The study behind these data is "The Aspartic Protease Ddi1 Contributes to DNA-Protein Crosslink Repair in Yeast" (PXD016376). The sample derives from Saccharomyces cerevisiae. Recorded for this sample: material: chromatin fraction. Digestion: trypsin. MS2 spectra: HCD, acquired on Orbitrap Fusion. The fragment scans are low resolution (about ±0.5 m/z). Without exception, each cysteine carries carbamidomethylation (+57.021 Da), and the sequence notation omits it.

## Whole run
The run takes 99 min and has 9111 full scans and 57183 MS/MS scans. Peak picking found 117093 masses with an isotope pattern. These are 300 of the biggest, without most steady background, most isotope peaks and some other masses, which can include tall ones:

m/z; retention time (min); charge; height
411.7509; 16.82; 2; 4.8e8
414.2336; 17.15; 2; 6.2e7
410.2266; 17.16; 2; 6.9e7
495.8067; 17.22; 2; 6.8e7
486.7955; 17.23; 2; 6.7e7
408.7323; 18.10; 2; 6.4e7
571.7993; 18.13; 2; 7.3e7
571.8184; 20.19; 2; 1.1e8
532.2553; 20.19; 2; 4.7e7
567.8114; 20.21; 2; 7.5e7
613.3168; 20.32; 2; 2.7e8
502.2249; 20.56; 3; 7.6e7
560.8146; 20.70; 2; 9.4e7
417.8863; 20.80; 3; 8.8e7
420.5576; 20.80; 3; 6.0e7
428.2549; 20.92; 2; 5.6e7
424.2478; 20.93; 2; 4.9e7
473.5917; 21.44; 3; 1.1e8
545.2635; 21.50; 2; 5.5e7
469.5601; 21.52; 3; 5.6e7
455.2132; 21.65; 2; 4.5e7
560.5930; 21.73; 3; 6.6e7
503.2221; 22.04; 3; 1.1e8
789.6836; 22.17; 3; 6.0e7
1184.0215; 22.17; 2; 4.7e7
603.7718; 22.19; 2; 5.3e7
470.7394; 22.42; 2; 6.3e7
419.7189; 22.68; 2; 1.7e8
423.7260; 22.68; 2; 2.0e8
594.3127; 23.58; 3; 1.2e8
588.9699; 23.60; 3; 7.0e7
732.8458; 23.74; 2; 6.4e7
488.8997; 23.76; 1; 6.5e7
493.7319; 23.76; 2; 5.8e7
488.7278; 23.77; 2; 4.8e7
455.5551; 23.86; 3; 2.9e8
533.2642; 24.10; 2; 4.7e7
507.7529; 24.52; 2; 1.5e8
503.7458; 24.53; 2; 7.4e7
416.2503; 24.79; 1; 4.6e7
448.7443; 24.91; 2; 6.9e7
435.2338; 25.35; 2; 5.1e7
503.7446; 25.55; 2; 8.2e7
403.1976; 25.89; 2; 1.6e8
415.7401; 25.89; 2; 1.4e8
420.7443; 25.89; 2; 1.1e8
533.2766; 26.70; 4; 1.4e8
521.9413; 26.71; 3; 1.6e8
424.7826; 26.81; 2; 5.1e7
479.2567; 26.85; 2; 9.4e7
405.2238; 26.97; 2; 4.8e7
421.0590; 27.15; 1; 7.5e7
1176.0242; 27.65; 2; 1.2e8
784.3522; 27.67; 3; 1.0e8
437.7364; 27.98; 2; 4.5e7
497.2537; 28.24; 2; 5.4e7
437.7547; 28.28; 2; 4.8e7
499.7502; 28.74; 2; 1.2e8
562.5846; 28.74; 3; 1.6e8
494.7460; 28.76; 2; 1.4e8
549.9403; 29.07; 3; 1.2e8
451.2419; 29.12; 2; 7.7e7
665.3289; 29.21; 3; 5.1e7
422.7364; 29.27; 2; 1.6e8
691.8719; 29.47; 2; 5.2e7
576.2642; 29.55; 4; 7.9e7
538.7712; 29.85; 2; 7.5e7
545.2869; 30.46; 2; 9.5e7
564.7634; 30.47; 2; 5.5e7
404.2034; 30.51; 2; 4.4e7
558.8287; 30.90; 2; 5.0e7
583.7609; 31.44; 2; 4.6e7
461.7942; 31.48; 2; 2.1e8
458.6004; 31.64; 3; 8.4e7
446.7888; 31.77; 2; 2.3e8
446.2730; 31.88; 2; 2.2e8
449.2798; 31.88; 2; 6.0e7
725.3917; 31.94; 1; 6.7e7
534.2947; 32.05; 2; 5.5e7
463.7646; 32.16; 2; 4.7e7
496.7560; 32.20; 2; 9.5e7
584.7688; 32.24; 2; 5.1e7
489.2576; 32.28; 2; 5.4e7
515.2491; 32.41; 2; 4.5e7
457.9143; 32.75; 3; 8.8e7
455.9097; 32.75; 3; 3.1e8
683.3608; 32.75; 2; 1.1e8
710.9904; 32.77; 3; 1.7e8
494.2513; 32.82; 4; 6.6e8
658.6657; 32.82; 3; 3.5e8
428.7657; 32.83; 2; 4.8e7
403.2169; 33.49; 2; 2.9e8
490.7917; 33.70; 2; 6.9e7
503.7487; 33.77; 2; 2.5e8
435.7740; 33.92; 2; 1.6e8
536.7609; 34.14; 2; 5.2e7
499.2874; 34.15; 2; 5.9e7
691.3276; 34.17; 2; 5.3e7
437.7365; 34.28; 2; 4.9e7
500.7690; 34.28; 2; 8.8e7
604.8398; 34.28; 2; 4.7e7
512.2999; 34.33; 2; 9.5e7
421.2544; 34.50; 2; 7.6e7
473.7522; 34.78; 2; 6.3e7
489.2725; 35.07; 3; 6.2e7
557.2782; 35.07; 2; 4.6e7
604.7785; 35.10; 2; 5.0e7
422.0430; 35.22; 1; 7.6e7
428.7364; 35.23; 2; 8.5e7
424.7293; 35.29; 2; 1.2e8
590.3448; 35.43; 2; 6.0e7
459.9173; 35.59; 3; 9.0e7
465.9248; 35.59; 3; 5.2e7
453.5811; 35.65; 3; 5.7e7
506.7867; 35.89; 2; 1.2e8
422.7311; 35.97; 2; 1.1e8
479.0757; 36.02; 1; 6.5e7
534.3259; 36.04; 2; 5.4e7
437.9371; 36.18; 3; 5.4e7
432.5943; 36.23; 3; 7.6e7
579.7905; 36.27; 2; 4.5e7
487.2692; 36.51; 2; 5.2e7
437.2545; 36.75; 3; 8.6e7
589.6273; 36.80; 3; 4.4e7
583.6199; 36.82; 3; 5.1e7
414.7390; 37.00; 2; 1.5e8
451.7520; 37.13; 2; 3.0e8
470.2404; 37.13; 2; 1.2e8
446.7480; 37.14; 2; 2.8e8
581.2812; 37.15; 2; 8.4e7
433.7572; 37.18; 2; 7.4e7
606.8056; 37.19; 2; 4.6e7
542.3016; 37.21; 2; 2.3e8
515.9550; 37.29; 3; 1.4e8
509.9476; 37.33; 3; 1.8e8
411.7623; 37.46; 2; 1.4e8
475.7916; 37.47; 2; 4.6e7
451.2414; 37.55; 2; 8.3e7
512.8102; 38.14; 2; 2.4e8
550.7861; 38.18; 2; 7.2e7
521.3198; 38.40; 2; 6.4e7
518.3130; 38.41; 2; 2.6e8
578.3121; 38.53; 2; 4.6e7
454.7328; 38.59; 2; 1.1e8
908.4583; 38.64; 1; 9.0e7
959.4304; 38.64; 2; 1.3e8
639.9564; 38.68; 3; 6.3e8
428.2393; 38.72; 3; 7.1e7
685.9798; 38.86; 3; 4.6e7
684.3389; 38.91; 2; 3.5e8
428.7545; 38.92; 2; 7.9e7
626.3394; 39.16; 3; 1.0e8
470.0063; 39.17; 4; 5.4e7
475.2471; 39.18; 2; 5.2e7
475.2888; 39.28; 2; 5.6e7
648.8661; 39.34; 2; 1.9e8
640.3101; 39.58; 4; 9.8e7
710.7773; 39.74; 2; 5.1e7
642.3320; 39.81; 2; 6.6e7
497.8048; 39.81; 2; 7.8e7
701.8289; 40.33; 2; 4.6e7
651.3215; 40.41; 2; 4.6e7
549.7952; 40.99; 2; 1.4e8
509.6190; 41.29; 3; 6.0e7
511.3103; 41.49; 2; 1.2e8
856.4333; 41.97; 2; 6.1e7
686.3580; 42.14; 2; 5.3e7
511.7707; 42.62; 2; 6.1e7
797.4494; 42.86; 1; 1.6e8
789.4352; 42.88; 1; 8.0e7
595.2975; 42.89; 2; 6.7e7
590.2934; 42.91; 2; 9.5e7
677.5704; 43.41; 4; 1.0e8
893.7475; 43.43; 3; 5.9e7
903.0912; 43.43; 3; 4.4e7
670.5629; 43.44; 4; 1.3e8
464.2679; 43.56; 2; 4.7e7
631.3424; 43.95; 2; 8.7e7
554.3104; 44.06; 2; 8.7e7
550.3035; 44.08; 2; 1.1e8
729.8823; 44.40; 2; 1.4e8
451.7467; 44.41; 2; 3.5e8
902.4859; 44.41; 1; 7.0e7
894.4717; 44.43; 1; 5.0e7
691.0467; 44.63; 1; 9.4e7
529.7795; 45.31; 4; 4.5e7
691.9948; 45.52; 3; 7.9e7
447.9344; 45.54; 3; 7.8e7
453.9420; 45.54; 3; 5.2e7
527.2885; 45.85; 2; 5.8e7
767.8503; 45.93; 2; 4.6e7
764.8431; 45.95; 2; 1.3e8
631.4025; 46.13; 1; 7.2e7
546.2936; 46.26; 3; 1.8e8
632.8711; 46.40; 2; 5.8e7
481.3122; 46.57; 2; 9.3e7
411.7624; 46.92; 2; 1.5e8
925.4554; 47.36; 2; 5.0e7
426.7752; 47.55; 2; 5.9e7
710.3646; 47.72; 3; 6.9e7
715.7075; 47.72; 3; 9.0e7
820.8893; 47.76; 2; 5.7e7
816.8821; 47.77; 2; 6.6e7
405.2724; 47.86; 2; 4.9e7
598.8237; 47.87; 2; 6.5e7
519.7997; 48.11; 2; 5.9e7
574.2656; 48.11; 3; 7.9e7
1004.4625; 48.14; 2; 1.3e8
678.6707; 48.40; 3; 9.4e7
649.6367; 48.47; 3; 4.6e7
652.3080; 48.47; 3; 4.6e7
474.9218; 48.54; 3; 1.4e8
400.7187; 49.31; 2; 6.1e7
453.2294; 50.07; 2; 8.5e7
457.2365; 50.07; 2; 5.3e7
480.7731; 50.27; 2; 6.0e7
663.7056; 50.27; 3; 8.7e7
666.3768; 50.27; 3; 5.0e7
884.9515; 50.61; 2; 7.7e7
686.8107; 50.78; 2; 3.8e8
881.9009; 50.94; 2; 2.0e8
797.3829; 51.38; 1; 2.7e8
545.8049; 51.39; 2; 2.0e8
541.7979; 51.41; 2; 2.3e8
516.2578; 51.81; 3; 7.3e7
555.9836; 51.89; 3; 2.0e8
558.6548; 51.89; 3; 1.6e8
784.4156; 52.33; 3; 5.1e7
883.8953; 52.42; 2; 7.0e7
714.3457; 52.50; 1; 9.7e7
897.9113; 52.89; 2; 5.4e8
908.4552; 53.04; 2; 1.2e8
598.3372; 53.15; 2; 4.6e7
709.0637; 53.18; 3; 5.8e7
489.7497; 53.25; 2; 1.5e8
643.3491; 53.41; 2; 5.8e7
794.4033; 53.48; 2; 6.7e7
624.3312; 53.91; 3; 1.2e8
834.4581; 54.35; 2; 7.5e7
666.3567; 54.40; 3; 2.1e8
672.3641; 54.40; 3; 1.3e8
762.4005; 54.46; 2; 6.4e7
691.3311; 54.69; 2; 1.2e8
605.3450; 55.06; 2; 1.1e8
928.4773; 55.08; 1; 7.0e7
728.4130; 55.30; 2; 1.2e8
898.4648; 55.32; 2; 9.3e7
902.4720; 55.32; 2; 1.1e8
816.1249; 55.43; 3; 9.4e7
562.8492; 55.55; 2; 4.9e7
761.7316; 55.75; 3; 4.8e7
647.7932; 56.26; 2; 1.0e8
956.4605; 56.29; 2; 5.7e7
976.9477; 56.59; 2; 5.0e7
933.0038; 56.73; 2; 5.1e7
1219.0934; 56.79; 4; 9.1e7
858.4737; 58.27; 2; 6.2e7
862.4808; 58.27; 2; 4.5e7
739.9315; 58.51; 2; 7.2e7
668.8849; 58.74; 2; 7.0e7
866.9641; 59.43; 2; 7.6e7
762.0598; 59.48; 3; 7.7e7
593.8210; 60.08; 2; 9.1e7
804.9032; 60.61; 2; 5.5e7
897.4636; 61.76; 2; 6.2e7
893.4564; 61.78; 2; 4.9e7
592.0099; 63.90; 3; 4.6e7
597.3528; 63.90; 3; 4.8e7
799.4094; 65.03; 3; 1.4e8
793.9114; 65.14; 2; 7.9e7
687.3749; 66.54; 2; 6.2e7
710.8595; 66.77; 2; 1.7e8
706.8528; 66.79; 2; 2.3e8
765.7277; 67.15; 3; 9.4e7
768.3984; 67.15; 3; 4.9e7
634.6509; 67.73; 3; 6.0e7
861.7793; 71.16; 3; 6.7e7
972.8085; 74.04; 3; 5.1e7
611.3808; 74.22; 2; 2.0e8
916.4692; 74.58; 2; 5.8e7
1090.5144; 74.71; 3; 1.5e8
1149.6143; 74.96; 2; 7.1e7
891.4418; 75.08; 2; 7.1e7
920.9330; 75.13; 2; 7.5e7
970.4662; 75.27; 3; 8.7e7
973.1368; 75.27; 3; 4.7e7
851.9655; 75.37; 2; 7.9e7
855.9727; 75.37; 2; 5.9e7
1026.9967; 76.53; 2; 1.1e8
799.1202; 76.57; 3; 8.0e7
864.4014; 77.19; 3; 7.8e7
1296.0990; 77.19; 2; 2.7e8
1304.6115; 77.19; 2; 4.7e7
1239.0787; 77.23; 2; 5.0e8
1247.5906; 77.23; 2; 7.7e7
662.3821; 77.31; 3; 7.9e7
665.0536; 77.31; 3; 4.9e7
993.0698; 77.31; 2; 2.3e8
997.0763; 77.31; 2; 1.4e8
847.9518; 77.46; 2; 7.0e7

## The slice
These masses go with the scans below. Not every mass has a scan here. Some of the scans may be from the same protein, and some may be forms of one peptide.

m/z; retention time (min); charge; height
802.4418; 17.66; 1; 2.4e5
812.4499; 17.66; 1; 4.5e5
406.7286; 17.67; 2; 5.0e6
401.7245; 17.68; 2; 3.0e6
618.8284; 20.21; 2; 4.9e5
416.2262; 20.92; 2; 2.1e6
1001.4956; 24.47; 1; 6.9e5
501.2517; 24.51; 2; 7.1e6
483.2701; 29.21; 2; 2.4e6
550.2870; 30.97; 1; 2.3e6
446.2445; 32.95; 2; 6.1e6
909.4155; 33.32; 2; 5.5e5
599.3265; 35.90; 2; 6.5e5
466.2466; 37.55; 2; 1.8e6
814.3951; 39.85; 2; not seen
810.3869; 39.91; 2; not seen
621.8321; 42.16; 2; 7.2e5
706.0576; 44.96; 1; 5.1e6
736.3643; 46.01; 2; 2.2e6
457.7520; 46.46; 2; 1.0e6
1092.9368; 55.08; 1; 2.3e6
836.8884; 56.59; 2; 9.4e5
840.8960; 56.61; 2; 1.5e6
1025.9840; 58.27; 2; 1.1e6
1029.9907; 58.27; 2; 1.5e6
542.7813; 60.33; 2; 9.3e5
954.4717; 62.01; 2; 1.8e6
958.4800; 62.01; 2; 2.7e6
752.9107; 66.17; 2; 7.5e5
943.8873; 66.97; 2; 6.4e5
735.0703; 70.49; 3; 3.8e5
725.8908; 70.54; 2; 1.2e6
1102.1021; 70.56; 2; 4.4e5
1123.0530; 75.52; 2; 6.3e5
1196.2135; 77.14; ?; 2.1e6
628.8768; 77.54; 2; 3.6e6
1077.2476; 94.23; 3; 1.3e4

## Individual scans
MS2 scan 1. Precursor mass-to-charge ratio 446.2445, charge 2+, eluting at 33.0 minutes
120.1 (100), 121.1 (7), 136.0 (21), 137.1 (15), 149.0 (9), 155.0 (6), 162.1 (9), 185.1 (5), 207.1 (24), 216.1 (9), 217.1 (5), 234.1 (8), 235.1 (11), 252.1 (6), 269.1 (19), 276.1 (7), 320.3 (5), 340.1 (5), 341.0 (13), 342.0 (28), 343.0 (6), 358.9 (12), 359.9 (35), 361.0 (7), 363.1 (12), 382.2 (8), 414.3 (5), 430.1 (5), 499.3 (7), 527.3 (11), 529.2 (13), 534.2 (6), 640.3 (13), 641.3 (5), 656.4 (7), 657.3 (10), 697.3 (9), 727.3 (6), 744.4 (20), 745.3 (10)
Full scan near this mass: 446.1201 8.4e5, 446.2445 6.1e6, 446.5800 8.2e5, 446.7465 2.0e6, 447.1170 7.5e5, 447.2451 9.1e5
What it could be:
  FSQFLNK(+8) (confidence 0.99)
Fragment matches:
155.0  y1
207.1  a2
235.1  b2
252.1  y2-NH3
269.1  y2
363.1  b3
382.2  y3
529.2  y4
640.3  y5-NH3
641.3  y5-NH3 13C
657.3  y5
727.3  y6-NH3
744.4  y6
745.3  y6 13C

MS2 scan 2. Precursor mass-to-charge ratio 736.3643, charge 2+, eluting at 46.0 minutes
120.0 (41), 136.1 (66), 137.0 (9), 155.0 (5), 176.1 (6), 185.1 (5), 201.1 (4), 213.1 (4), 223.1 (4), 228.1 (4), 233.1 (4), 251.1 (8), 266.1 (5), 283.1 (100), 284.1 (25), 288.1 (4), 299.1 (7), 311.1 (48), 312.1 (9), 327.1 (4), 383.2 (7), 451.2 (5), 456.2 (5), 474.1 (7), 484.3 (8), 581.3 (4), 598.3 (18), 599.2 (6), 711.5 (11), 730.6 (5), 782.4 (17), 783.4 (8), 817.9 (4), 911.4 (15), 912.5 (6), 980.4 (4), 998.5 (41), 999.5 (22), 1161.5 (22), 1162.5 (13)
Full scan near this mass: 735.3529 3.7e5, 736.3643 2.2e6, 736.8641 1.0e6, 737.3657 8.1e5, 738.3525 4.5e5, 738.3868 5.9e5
What it could be:
  FYYSEAINTVEK(+8) (confidence 0.99)
Fragment matches:
136.1  immonium Y
155.0  y1
266.1  y2-H2O
283.1  a2
284.1  y2
311.1  b2
383.2  y3
456.2  b3-H2O
474.1  b3
484.3  y4
598.3  y5
599.2  y5 13C
711.5  y6
782.4  y7
783.4  y7 13C
911.4  y8
912.5  y8 13C
980.4  y9-H2O
998.5  y9
999.5  y9 13C
1161.5  y10
1162.5  y10 13C

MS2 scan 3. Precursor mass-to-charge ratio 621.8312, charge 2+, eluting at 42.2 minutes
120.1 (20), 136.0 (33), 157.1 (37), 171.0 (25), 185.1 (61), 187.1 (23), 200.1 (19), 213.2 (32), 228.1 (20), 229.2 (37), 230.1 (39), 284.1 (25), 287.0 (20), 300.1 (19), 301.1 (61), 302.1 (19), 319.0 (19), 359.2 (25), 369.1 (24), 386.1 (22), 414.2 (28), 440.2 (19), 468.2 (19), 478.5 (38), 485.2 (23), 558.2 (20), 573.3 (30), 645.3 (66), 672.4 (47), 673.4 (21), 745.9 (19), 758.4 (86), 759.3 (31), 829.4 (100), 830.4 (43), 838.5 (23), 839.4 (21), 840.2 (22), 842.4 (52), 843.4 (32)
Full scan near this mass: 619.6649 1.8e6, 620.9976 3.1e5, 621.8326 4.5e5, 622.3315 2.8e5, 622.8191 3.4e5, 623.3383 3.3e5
What it could be:
  ADNLAISAQGFK(+8) (confidence 0.99)
Fragment matches:
120.1  immonium F
187.1  b2
284.1  b3-NH3
301.1  b3
359.2  y3
386.1  a4
414.2  b4
468.2  b5-NH3
485.2  b5
558.2  y5
645.3  y6
758.4  y7
759.3  y7 13C
829.4  y8
830.4  y8 13C

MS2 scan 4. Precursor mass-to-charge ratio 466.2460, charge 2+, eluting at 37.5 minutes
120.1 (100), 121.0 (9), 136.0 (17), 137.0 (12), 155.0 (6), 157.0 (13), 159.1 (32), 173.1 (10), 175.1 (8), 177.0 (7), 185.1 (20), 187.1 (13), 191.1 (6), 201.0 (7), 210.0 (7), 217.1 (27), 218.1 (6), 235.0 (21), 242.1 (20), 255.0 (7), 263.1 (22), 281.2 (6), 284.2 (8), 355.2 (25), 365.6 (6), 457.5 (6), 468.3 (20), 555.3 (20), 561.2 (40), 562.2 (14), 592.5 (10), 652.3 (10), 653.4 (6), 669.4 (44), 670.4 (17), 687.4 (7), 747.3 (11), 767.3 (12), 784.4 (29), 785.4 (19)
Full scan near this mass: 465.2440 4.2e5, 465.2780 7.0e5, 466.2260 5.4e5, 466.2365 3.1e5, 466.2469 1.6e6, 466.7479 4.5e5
What it could be:
  FDNSLIGR(+10) (confidence 0.99)
Fragment matches:
185.1  y1
235.0  a2
242.1  y2
263.1  b2
355.2  y3
468.3  y4
555.3  y5
652.3  y6-NH3
653.4  y6-NH3 13C
669.4  y6
670.4  y6 13C
747.3  b7
767.3  y7-NH3
784.4  y7
785.4  y7 13C

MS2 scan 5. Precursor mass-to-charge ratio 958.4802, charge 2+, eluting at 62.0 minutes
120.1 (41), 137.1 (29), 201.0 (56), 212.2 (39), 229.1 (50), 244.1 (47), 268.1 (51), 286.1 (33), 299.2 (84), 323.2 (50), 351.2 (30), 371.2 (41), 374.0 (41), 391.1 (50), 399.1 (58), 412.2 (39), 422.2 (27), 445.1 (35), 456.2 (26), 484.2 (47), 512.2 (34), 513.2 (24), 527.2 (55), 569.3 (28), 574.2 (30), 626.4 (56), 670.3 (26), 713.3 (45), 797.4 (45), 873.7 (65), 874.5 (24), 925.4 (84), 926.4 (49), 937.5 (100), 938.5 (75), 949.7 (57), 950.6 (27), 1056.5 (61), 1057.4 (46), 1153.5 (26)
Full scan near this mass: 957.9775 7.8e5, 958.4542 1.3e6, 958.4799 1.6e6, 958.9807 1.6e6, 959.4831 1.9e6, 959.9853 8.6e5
What it could be:
  LGPMLNSFMGAGNVDISGK(+8) (confidence 0.99)
Fragment matches:
120.1  immonium F
137.1  y1-H2O
212.2  y2
268.1  b3
299.2  y3
371.2  a4
399.1  b4
412.2  y4
484.2  a5
512.2  b5
527.2  y5
626.4  y6
713.3  b7
797.4  y8
873.7  y17 2+
925.4  y10
926.4  y10 13C
949.7  prec-H2O 2+
1056.5  y11
1057.4  y11 13C

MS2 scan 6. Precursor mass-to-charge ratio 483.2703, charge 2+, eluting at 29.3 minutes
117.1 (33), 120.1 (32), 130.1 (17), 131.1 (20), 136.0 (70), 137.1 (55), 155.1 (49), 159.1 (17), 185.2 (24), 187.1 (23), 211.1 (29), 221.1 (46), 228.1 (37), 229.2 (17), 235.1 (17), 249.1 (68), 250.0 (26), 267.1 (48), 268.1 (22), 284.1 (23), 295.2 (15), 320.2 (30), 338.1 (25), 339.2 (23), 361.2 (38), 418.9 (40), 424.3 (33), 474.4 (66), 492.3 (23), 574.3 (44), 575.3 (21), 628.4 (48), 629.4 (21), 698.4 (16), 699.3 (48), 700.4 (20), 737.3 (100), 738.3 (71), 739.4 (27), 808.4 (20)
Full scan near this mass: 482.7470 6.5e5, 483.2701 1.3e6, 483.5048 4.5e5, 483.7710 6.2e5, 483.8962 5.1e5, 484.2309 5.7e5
What it could be:
  HQLLTMSK(+8) (confidence 0.55)
Fragment matches:
155.1  y1
249.1  b2-NH3
361.2  b3-H2O
492.3  b4

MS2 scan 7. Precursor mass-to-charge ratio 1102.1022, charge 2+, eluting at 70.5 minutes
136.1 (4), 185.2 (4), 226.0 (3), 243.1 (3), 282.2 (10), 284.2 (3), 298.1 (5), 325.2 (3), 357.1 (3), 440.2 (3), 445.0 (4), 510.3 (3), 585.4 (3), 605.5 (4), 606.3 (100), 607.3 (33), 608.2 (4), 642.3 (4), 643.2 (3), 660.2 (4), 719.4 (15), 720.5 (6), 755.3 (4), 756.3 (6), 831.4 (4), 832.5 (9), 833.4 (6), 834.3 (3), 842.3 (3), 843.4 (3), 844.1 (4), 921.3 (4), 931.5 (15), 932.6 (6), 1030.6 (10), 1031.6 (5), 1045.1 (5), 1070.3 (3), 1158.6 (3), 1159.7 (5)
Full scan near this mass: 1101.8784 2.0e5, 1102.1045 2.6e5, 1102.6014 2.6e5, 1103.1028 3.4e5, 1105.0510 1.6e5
What it could be:
  DSIENTLSNAQVVLIPAGVPR(+10) (confidence 0.99)
Fragment matches:
185.2  y1
282.2  y2
298.1  b3-H2O
445.0  b4
606.3  y6
607.3  y6 13C
642.3  b6-H2O
660.2  b6
719.4  y7
720.5  y7 13C
755.3  b7-H2O
756.3  b7-NH3
832.5  y8
833.4  y8 13C
842.3  b8-H2O
843.4  b8-NH3
931.5  y9
932.6  y9 13C
1030.6  y10
1031.6  y10 13C
1158.6  y11

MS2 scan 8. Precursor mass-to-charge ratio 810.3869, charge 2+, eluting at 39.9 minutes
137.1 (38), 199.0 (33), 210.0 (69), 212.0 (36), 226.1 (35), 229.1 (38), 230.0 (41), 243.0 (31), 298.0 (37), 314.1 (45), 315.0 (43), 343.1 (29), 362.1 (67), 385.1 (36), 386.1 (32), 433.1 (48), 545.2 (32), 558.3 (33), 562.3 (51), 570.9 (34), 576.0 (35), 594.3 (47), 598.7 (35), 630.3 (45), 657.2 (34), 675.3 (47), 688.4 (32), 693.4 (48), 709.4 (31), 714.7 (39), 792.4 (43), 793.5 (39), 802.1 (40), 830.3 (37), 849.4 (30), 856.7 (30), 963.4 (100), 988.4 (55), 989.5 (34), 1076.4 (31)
What it could be:
  IDNNSINTWEANTK (confidence 0.99)
Fragment matches:
229.1  b2
343.1  b3
362.1  y3
433.1  y4
562.3  y5
657.2  b6
849.4  y7
963.4  y8
1076.4  y9

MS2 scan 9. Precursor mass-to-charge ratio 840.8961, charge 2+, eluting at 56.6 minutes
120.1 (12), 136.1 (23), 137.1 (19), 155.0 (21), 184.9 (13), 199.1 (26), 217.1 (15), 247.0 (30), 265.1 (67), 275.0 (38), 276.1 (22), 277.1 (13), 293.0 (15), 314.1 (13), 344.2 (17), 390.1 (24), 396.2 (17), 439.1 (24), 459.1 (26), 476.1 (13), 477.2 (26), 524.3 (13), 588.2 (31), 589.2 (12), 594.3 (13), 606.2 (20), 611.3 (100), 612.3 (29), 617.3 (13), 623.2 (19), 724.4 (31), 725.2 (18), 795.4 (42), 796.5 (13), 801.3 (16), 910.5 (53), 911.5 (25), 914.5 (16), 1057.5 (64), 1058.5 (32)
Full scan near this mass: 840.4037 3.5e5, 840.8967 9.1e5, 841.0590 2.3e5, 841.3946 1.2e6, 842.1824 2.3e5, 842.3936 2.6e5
What it could be:
  EYDSEFDAISQQLK(+8) (confidence 0.99)
Fragment matches:
120.1  immonium F
136.1  immonium Y
155.0  y1
265.1  a2
275.0  b2-H2O
293.0  b2
390.1  b3-H2O
396.2  y3
477.2  b4-H2O
524.3  y4
594.3  y5-NH3 or y10 2+
606.2  b5-H2O
611.3  y5
612.3  y5 13C
724.4  y6
725.2  y6 13C
795.4  y7
796.5  y7 13C
910.5  y8
911.5  y8 13C
1057.5  y9
1058.5  y9 13C

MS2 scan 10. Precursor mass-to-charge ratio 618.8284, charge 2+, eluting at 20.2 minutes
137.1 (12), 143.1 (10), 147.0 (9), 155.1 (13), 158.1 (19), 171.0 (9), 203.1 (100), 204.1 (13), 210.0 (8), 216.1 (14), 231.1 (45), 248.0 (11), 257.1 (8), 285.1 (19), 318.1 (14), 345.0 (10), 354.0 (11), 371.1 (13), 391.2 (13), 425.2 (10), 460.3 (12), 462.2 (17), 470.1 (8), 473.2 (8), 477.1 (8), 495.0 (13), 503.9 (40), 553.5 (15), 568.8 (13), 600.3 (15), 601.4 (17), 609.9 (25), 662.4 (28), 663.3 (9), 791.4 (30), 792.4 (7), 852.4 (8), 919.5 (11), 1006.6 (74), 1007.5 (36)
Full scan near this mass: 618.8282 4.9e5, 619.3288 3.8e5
What it could be:
  MVSQETVAHVK(+8) (confidence 0.99)
Fragment matches:
137.1  y1-H2O
155.1  y1
203.1  a2
231.1  b2
318.1  b3
391.2  y3
460.3  y8 2+
462.2  y4
503.9  y9 2+
553.5  y10 2+
609.9  prec-H2O 2+
662.4  y6
663.3  y6 13C
791.4  y7
792.4  y7 13C
919.5  y8
1006.6  y9
1007.5  y9 13C

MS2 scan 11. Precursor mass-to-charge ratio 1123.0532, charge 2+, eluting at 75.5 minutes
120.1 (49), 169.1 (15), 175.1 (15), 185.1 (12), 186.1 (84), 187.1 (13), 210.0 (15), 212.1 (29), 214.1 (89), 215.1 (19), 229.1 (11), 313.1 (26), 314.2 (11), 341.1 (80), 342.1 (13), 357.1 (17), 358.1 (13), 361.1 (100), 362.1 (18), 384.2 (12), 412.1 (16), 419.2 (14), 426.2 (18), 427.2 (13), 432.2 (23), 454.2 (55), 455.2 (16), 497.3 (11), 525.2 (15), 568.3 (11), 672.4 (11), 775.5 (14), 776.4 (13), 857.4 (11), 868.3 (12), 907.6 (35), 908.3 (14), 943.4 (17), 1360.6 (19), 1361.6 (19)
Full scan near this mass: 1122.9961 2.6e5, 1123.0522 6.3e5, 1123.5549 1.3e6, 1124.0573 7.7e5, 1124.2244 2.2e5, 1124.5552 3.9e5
What it could be:
  NVFAPNEIPDEMINEILMR (confidence 0.90)
Fragment matches:
120.1  immonium F
175.1  y1
186.1  a2
214.1  b2
361.1  b3
362.1  b3 13C
419.2  y3
432.2  b4
775.5  y6
857.4  a8
868.3  b8-NH3
907.6  y15 2+
1360.6  y11
1361.6  y11 13C

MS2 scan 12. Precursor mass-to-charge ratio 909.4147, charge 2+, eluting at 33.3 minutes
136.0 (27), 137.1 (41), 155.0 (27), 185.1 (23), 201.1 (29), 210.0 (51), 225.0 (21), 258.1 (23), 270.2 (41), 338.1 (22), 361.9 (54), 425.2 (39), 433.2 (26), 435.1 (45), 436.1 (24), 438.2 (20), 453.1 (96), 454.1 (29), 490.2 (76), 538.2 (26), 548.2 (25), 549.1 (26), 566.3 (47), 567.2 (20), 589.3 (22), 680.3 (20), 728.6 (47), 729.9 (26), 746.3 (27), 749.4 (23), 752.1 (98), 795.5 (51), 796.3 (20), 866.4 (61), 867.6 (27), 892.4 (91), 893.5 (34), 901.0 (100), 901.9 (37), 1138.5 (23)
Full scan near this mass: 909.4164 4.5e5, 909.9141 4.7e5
What it could be:
  DLSHINTNSSCVGYDK(+8) (confidence 0.99)
Fragment matches:
136.0  immonium Y
137.1  y1-H2O
155.0  y1
201.1  a2
270.2  y2
425.2  a4
433.2  y3
435.1  b4-H2O
453.1  b4
454.1  b4 13C
490.2  y4
538.2  a5
548.2  b5-H2O
566.3  b5
567.2  b5 13C
589.3  y5
680.3  b6
749.4  y6
752.1  y13 2+
795.5  y14 2+
1138.5  y10

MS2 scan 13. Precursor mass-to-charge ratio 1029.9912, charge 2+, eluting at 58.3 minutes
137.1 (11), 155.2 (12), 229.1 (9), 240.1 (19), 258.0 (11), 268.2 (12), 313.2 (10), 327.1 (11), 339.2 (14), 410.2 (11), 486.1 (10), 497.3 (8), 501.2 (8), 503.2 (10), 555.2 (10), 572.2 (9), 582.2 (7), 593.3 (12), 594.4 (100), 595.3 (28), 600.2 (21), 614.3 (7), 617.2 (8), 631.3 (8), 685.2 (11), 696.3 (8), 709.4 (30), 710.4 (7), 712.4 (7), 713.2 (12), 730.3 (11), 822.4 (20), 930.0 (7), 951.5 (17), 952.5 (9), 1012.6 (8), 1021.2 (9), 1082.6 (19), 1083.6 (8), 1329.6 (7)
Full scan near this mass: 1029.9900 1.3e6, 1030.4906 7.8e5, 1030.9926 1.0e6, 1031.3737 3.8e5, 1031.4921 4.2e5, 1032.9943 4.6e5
What it could be:
  VTGMNNLSCMEIDPSAALK(+8) (confidence 0.99)
Fragment matches:
137.1  y1-H2O
155.2  y1
240.1  b3-H2O
258.0  b3
268.2  y2
339.2  y3
410.2  y4
486.1  b5-NH3
497.3  y5
503.2  b5
594.4  y6
595.3  y6 13C
600.2  b6-NH3
617.2  b6
709.4  y7
710.4  y7 13C
712.4  b7-H2O
713.2  b7-NH3
730.3  b7
822.4  y8
930.0  y17 2+
951.5  y9
952.5  y9 13C
1021.2  prec-H2O 2+
1082.6  y10
1083.6  y10 13C
1329.6  y12

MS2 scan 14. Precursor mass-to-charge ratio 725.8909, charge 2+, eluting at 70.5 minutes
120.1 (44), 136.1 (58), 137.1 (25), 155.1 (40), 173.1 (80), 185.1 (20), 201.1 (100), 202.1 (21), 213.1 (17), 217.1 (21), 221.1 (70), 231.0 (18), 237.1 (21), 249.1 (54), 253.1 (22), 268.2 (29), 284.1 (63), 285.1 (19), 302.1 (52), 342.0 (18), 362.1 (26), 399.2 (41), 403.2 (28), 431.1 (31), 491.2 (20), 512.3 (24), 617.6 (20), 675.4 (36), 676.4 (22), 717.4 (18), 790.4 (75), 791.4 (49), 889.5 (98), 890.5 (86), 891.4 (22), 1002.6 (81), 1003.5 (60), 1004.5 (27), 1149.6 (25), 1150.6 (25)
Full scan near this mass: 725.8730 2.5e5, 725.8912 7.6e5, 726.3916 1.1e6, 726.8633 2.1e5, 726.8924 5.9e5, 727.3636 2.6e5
What it could be:
  AETFLVDYLMLK(+8) (confidence 0.99)
Fragment matches:
120.1  immonium F
136.1  immonium Y
155.1  y1
173.1  a2
201.1  b2
268.2  y2
284.1  b3-H2O
302.1  b3
399.2  y3
431.1  b4-H2O
512.3  y4
675.4  y5
790.4  y6
791.4  y6 13C
889.5  y7
1002.6  y8
1003.5  y8 13C
1149.6  y9

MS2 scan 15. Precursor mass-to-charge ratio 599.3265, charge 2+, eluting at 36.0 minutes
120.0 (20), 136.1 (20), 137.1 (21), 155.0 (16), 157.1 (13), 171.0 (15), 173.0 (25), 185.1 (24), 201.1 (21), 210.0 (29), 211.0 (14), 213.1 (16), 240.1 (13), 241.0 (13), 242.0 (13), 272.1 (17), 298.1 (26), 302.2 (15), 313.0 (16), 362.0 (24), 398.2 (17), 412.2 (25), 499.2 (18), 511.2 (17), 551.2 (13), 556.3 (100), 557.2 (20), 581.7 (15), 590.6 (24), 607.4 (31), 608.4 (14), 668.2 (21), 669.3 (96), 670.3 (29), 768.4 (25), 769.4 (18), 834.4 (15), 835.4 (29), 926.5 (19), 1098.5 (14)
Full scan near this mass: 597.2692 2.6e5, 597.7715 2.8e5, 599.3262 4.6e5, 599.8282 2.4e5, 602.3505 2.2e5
What it could be:
  VGDGTVLGTGVGR(+10) (confidence 0.99)
Fragment matches:
157.1  b2
185.1  y1
272.1  b3
398.2  y4
412.2  b5-H2O
499.2  y5
511.2  b6-H2O
556.3  y6
557.2  y6 13C
590.6  prec-H2O 2+
669.3  y7
670.3  y7 13C
768.4  y8
926.5  y10
1098.5  y12

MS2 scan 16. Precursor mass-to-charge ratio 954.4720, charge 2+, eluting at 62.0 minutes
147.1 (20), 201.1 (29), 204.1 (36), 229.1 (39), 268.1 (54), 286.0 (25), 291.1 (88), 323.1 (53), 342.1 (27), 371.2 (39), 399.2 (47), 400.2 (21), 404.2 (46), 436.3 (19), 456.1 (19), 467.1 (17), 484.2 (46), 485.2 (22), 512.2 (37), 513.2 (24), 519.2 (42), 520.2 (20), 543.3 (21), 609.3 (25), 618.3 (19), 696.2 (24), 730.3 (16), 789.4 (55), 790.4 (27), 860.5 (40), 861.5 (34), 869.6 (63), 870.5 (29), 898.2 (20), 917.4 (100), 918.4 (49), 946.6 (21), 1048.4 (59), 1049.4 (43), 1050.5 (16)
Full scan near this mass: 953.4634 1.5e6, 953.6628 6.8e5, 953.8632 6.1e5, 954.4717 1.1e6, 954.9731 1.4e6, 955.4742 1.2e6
Against scan 5, the neutral mass is about 8.02 Da lighter. Shared peaks include scan 5's b3, b4 and b5. Shifted by that mass: that scan's y2 to 204.1, y3 to 291.1, y4 to 404.2, y5 to 519.2, y6 to 618.3.
What it could be:
  LGPMLNSFMGAGNVDISGK (confidence 0.99)
Fragment matches:
147.1  y1
204.1  y2
268.1  b3
291.1  y3
371.2  a4
399.2  b4
404.2  y4
484.2  a5
512.2  b5
519.2  y5
609.3  b6-NH3
618.3  y6
696.2  b7-NH3
789.4  y8
790.4  y8 13C
860.5  y9 or b8
869.6  y17 2+
898.2  y18 2+
917.4  y10
918.4  y10 13C
1048.4  y11
1049.4  y11 13C

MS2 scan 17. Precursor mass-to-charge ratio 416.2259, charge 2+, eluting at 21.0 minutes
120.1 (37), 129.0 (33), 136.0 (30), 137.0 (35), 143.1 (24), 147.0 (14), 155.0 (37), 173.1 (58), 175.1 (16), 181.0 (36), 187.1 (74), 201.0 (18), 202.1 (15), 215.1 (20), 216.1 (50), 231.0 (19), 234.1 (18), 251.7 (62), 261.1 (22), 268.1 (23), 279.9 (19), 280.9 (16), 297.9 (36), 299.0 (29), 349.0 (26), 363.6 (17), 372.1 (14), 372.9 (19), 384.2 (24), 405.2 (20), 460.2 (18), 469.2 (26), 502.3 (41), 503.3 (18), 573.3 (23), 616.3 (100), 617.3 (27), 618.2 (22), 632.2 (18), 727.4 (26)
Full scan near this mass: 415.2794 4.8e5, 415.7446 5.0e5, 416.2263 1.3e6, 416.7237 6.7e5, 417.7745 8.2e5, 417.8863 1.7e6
What it could be:
  NTRPSTR (confidence 0.25)
  NSGIERR (confidence 0.05)
Fragment matches (best match):
175.1  y1
216.1  b2
372.1  b3
460.2  y4
469.2  b4
616.3  y5
617.3  y5 13C

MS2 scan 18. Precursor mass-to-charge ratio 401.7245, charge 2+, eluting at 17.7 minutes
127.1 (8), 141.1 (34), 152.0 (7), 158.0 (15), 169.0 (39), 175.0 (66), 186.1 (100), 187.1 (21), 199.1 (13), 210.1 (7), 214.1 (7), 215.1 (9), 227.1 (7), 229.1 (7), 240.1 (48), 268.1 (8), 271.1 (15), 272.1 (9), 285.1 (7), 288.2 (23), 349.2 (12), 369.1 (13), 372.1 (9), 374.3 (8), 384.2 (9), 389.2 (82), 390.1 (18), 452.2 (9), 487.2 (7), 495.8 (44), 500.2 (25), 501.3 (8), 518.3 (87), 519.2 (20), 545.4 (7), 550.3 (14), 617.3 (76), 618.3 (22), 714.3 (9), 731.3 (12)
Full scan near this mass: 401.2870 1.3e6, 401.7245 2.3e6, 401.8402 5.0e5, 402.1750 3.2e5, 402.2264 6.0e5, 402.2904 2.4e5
What it could be:
  ANVETIR (confidence 0.99)
Fragment matches:
158.0  a2 or y1-NH3
169.0  b2-NH3
175.0  y1
186.1  b2
268.1  b3-NH3
271.1  y2-NH3
285.1  b3
288.2  y2
372.1  y3-NH3
389.2  y3
390.1  y3 13C
487.2  a5
500.2  y4-H2O
518.3  y4
519.2  y4 13C
617.3  y5
618.3  y5 13C
714.3  y6-NH3
731.3  y6

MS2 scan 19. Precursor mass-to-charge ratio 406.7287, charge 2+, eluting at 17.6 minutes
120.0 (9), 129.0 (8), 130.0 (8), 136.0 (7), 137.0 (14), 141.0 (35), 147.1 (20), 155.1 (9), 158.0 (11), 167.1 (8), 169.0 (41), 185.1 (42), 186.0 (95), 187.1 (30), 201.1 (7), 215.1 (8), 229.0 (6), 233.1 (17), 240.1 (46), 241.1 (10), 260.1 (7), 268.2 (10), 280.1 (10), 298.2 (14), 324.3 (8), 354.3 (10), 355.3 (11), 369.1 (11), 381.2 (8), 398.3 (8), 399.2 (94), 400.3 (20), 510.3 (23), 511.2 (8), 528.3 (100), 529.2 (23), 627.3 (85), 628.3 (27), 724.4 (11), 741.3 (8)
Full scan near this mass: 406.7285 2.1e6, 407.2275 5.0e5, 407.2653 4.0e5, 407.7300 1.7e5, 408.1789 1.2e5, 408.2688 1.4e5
Relative to scan 18, this peptide measures about 10.01 Da heavier. The peaks in common include that scan's b2. Shifted by that mass: scan 18's y1 to 185.1, y2 to 298.2, y3 to 399.2, y4 to 528.3, y5 to 627.3.
What it could be:
  ANVETIR(+10) (confidence 0.99)
Fragment matches:
158.0  a2
167.1  y1-H2O
169.0  b2-NH3
185.1  y1
186.0  b2
268.2  b3-NH3
280.1  y2-H2O
298.2  y2
381.2  y3-H2O
399.2  y3
400.3  y3 13C
510.3  y4-H2O
528.3  y4
529.2  y4 13C
627.3  y5
724.4  y6-NH3
741.3  y6

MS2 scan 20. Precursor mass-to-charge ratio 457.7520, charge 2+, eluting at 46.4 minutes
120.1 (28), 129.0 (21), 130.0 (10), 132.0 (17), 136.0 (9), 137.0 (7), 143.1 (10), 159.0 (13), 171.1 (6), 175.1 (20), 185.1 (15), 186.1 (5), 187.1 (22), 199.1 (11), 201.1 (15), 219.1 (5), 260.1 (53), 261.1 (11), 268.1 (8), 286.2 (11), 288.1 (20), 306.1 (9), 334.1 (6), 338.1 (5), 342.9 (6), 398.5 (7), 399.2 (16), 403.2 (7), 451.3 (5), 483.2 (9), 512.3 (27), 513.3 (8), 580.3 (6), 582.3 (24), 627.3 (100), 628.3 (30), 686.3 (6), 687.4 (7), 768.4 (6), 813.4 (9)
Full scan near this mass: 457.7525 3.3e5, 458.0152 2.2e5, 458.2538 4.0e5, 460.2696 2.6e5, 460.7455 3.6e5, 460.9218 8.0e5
What it could be:
  (ac)-GEGLLDLR (confidence 0.85)
  ERGFHIR (confidence 0.15)
Fragment matches (best match):
175.1  y1
201.1  a2
268.1  b3-H2O
286.2  b3
288.1  y2
399.2  b4
403.2  y3
512.3  b5
513.3  b5 13C
627.3  b6
628.3  b6 13C
686.3  y6

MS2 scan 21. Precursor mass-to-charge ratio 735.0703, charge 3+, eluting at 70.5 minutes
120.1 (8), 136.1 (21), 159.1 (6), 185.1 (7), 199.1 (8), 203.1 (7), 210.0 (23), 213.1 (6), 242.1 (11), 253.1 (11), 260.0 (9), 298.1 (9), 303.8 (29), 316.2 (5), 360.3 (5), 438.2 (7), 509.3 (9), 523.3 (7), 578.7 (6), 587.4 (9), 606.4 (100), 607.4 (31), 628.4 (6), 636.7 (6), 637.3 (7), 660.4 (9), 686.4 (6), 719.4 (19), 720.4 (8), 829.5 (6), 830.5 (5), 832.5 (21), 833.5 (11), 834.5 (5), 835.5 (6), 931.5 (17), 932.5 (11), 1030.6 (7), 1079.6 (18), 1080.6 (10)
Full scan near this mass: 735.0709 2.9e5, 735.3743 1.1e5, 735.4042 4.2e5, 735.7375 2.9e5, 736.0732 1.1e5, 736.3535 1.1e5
The same neutral mass as scan 7, in a different charge state and at about the same time. The peaks in common include that scan's b6, y6, y7, y8, y9 and y10.
What it could be:
  DSIENTLSNAQVVLIPAGVPR(+10) (confidence 0.99)
Fragment matches:
203.1  b2
298.1  b3-H2O
303.8  y6 2+
316.2  b3
360.3  y7 2+
438.2  y4
509.3  y5
523.3  b10 2+
587.4  b11 2+
606.4  y6
607.4  y6 13C
636.7  b12 2+
660.4  b6
686.4  b13 2+
719.4  y7
720.4  y7 13C
832.5  y8
833.5  y8 13C
931.5  y9
932.5  y9 13C
1030.6  y10

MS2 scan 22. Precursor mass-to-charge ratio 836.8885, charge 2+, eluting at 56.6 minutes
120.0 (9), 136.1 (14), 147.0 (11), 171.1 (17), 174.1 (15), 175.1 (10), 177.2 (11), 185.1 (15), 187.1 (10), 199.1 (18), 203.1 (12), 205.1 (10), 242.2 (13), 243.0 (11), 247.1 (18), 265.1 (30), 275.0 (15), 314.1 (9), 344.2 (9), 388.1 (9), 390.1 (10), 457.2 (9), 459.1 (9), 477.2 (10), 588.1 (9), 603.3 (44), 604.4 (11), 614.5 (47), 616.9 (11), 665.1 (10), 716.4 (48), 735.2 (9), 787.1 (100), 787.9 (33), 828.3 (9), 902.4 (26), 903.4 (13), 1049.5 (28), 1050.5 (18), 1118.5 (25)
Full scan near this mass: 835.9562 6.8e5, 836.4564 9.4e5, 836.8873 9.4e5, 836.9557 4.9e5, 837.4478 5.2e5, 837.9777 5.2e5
Compared with scan 9, this peptide measures about 8.02 Da lighter. Moved by the same mass: scan 9's y1 to 147.0, y3 to 388.1, y5 to 603.3, y6 to 716.4, y8 to 902.4.
What it could be:
  EYDSEFDAISQQLK (confidence 0.99)
Fragment matches:
120.0  immonium F
136.1  immonium Y
147.0  y1
242.2  y2-H2O
265.1  a2
275.0  b2-H2O
388.1  y3
390.1  b3-H2O
477.2  b4-H2O
603.3  y5
604.4  y5 13C
716.4  y6
902.4  y8
903.4  y8 13C
1049.5  y9
1050.5  y9 13C

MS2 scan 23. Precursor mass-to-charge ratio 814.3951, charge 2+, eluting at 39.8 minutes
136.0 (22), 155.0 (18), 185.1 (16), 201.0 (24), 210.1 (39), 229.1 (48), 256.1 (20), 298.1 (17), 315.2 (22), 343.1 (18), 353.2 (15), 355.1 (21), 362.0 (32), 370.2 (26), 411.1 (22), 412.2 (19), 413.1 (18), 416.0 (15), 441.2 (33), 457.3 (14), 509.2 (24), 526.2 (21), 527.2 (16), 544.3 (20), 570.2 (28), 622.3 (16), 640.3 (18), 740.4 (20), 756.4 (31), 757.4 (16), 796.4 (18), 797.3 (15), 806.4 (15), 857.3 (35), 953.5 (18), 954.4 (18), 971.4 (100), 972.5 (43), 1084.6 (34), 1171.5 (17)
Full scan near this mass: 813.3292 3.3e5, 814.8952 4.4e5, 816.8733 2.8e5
Compared with scan 8, this peptide measures about 8.02 Da heavier. Shared peaks include scan 8's b2 and b3. Moved by the same mass: that scan's y3 to 370.2, y4 to 441.2, y5 to 570.2, y7 to 857.3, y8 to 971.4.
What it could be:
  IDNNSINTWEANTK(+8) (confidence 0.99)
Fragment matches:
155.0  y1
201.0  a2
229.1  b2
256.1  y2
315.2  a3
343.1  b3
353.2  y3-NH3
370.2  y3
441.2  y4
457.3  b4
526.2  b5-H2O
544.3  b5
570.2  y5
640.3  b6-NH3
756.4  y6
757.4  y6 13C
806.4  prec-NH3 2+
857.3  y7
953.5  y8-H2O
954.4  y8-NH3
971.4  y8
972.5  y8 13C
1084.6  y9
1171.5  y10

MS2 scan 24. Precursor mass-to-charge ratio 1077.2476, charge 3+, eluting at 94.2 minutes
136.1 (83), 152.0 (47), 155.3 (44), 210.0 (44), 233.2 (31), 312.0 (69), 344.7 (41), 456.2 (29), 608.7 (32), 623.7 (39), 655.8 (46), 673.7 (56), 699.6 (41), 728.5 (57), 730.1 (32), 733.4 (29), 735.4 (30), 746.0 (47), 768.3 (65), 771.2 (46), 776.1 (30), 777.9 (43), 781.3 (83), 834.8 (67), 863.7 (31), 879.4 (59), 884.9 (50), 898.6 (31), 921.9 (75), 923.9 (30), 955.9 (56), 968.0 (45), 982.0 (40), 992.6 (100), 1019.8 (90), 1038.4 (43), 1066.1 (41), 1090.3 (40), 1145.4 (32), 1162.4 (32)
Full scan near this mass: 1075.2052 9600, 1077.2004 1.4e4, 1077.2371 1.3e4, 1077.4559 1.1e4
What it could be: none found

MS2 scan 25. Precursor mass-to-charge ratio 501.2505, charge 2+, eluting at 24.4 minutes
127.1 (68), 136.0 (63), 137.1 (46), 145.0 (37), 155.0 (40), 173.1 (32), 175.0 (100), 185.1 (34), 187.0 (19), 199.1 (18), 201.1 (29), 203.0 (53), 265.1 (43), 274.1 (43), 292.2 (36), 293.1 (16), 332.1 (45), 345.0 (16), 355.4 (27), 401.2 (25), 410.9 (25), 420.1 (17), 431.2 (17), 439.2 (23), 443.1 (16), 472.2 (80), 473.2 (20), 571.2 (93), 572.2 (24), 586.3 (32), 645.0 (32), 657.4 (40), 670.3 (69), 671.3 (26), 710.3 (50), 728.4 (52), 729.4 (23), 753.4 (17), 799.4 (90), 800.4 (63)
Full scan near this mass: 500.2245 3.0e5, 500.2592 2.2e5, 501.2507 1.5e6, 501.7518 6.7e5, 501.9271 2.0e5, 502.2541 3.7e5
What it could be:
  SGEAAFFHK(+8) (confidence 0.99)
Fragment matches:
127.1  b2-H2O
145.0  b2
155.0  y1
274.1  b3
292.2  y2
345.0  b4
439.2  y3
586.3  y4
657.4  y5
710.3  b7
728.4  y6
729.4  y6 13C

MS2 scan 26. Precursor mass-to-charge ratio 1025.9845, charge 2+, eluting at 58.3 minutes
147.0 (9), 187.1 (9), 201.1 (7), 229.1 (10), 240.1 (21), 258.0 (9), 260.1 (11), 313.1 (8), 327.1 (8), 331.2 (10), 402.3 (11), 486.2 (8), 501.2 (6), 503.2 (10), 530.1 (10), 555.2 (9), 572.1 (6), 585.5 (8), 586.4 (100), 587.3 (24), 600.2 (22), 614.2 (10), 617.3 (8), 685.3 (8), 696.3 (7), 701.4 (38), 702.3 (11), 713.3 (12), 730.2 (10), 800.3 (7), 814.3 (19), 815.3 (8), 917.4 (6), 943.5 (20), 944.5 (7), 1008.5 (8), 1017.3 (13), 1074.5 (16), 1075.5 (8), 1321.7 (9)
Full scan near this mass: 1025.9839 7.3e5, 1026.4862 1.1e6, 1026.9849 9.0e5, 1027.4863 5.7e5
Against scan 13, this peptide measures about 8.01 Da lighter. Recurring here: scan 13's b3, b5, b6 and b7. Moved by the same mass: that scan's y1 to 147.0, y2 to 260.1, y3 to 331.2, y4 to 402.3, y6 to 586.4.
What it could be:
  VTGMNNLSCMEIDPSAALK (confidence 0.99)
Fragment matches:
147.0  y1
201.1  b2
240.1  b3-H2O
258.0  b3
260.1  y2
313.1  y3-H2O
331.2  y3
402.3  y4
486.2  b5-NH3
503.2  b5
586.4  y6
587.3  y6 13C
600.2  b6-NH3
617.3  b6
701.4  y7
713.3  b7-NH3
730.2  b7
800.3  b8-NH3
814.3  y8
815.3  y8 13C
943.5  y9
944.5  y9 13C
1074.5  y10
1075.5  y10 13C
1321.7  y12

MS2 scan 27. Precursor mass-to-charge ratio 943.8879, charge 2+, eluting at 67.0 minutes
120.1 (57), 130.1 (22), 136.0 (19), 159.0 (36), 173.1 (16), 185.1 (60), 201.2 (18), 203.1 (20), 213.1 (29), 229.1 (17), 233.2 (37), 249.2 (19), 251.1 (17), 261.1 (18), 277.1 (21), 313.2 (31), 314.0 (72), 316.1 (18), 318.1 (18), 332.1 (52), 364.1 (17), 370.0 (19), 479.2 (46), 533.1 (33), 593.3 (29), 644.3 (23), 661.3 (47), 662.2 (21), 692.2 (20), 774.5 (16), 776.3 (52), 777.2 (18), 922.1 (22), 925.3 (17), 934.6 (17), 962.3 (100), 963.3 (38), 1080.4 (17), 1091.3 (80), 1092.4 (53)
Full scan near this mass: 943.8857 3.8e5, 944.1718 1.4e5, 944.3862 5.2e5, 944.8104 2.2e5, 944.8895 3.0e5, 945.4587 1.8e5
What it could be:
  DSEFMWEWDQGYQR(+10) (confidence 0.99)
Fragment matches:
120.1  immonium F
136.0  immonium Y
159.0  immonium W
185.1  y1
203.1  b2
313.2  y2
314.0  b3-H2O
332.1  b3
479.2  b4
533.1  y4
644.3  y5-NH3
661.3  y5
662.2  y5 13C
776.3  y6
777.2  y6 13C
925.3  b7
962.3  y7
963.3  y7 13C
1091.3  y8
1092.4  y8 13C

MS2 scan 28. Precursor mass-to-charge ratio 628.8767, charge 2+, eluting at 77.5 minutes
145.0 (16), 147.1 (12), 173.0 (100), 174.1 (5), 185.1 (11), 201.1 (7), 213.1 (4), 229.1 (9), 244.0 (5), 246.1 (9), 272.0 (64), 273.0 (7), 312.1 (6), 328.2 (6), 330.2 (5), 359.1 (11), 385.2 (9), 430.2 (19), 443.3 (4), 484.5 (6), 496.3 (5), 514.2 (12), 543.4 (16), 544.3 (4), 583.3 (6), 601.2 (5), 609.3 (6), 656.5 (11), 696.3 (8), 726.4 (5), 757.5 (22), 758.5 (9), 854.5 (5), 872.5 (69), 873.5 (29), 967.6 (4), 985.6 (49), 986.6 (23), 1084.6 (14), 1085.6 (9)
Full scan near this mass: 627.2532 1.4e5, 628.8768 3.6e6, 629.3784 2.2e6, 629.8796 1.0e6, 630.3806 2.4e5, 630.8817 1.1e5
What it could be: unknown

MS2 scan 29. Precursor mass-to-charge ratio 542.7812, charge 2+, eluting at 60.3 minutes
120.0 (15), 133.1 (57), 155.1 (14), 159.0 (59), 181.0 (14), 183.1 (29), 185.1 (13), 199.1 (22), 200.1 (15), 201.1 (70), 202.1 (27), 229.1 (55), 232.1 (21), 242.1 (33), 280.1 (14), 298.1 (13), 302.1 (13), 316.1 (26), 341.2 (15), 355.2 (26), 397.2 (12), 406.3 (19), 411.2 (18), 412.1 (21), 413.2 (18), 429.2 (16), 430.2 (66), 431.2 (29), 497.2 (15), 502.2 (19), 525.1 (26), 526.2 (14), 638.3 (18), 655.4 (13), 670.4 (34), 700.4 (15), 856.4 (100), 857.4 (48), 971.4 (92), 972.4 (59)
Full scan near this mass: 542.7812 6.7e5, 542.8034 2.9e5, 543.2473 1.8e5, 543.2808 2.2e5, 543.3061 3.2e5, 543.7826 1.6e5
What it could be:
  IDWEWLSK(+8) (confidence 0.99)
Fragment matches:
155.1  y1
159.0  immonium W
201.1  a2
229.1  b2
242.1  y2
355.2  y3
397.2  b3-H2O
670.4  y5
856.4  y6
857.4  y6 13C
971.4  y7
972.4  y7 13C

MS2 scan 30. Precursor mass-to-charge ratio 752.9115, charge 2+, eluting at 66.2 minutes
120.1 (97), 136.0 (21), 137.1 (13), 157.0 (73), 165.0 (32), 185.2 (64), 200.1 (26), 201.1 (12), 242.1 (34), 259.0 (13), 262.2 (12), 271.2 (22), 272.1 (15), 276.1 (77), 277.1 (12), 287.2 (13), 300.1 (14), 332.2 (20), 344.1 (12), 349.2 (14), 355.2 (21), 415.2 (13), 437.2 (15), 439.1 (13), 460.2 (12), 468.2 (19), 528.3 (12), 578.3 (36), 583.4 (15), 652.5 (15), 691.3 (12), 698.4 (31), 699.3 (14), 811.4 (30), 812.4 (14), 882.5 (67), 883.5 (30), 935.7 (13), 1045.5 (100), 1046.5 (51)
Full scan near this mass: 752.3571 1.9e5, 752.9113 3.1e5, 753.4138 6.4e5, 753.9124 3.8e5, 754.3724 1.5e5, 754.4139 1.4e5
What it could be:
  AIFQYALDDIISK(+8) (confidence 0.99)
Fragment matches:
120.1  immonium F
136.0  immonium Y
157.0  a2
185.2  b2
242.1  y2
332.2  b3
355.2  y3
460.2  b4
468.2  y4
583.4  y5
698.4  y6
699.3  y6 13C
811.4  y7
812.4  y7 13C
882.5  y8
883.5  y8 13C
1045.5  y9
1046.5  y9 13C

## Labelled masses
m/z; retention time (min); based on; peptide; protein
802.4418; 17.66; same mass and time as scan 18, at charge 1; ANVETIR; GET3
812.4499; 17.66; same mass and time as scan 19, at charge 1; ANVETIR(+10); GET3
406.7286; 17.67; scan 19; ANVETIR(+10); GET3
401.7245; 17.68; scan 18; ANVETIR; GET3
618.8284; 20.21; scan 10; MVSQETVAHVK(+8); GRX2
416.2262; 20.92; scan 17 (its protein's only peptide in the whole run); NTRPSTR (only a guess); CDH1, if the peptide is right (rests on one peptide)
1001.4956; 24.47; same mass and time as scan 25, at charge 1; SGEAAFFHK(+8); YBR056W
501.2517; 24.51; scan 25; SGEAAFFHK(+8); YBR056W
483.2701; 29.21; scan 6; HQLLTMSK(+8) (uncertain); RKM1, if the peptide is right
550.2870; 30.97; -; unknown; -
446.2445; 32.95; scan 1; FSQFLNK(+8); GET3
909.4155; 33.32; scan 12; DLSHINTNSSCVGYDK(+8); MDH3
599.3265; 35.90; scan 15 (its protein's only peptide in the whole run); VGDGTVLGTGVGR(+10); RNT1 (rests on one peptide)
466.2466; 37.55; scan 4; FDNSLIGR(+10); YBR056W
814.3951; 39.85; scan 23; IDNNSINTWEANTK(+8); YMR130W
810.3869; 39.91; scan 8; IDNNSINTWEANTK; YMR130W
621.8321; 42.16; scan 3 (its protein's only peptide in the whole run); ADNLAISAQGFK(+8); SNC2 (rests on one peptide)
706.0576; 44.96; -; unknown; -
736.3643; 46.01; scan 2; FYYSEAINTVEK(+8); YBR056W
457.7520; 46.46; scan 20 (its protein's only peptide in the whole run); (ac)-GEGLLDLR; MPO1 (rests on one peptide)
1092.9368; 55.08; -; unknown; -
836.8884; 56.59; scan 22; EYDSEFDAISQQLK; YBR056W
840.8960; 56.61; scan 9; EYDSEFDAISQQLK(+8); YBR056W
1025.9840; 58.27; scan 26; VTGMNNLSCMEIDPSAALK; GET3
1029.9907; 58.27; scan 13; VTGMNNLSCMEIDPSAALK(+8); GET3
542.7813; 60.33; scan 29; IDWEWLSK(+8); YBR056W
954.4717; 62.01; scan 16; LGPMLNSFMGAGNVDISGK; GET3
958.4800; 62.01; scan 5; LGPMLNSFMGAGNVDISGK(+8); GET3
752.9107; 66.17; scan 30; AIFQYALDDIISK(+8); YMR130W
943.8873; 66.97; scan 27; DSEFMWEWDQGYQR(+10); YBR056W
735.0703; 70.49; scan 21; DSIENTLSNAQVVLIPAGVPR(+10); MDH3
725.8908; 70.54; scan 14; AETFLVDYLMLK(+8); MDH3
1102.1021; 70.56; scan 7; DSIENTLSNAQVVLIPAGVPR(+10); MDH3
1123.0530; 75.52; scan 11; NVFAPNEIPDEMINEILMR; YMR130W
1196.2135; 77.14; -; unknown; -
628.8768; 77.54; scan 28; unknown; -
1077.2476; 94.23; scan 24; unknown; -

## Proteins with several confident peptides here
- Scans 1, 5, 13, 16, 18, 19 and 26: 4 peptides of ATPase GET3 (GET3, Q12154). These scans cover residues 77-95, 197-215, 221-227 and 330-336 of its 354 residues.
- Scans 2, 4, 9, 22, 25, 27 and 29: 6 peptides of Uncharacterized glycosyl hydrolase YBR056W (YBR056W, P38081). These scans cover residues 74-87, 109-116, 194-202, 248-259, 455-462 and 480-493 of its 501 residues.
- Scans 7, 12, 14 and 21: 3 peptides of Malate dehydrogenase, peroxisomal (MDH3, P32419). These scans cover residues 44-80 and 153-164 of its 343 residues.
- Scans 8, 11, 23 and 30: 3 peptides of Uncharacterized protein YMR130W (YMR130W, Q04223). These scans cover residues 95-113, 183-195 and 264-277 of its 302 residues.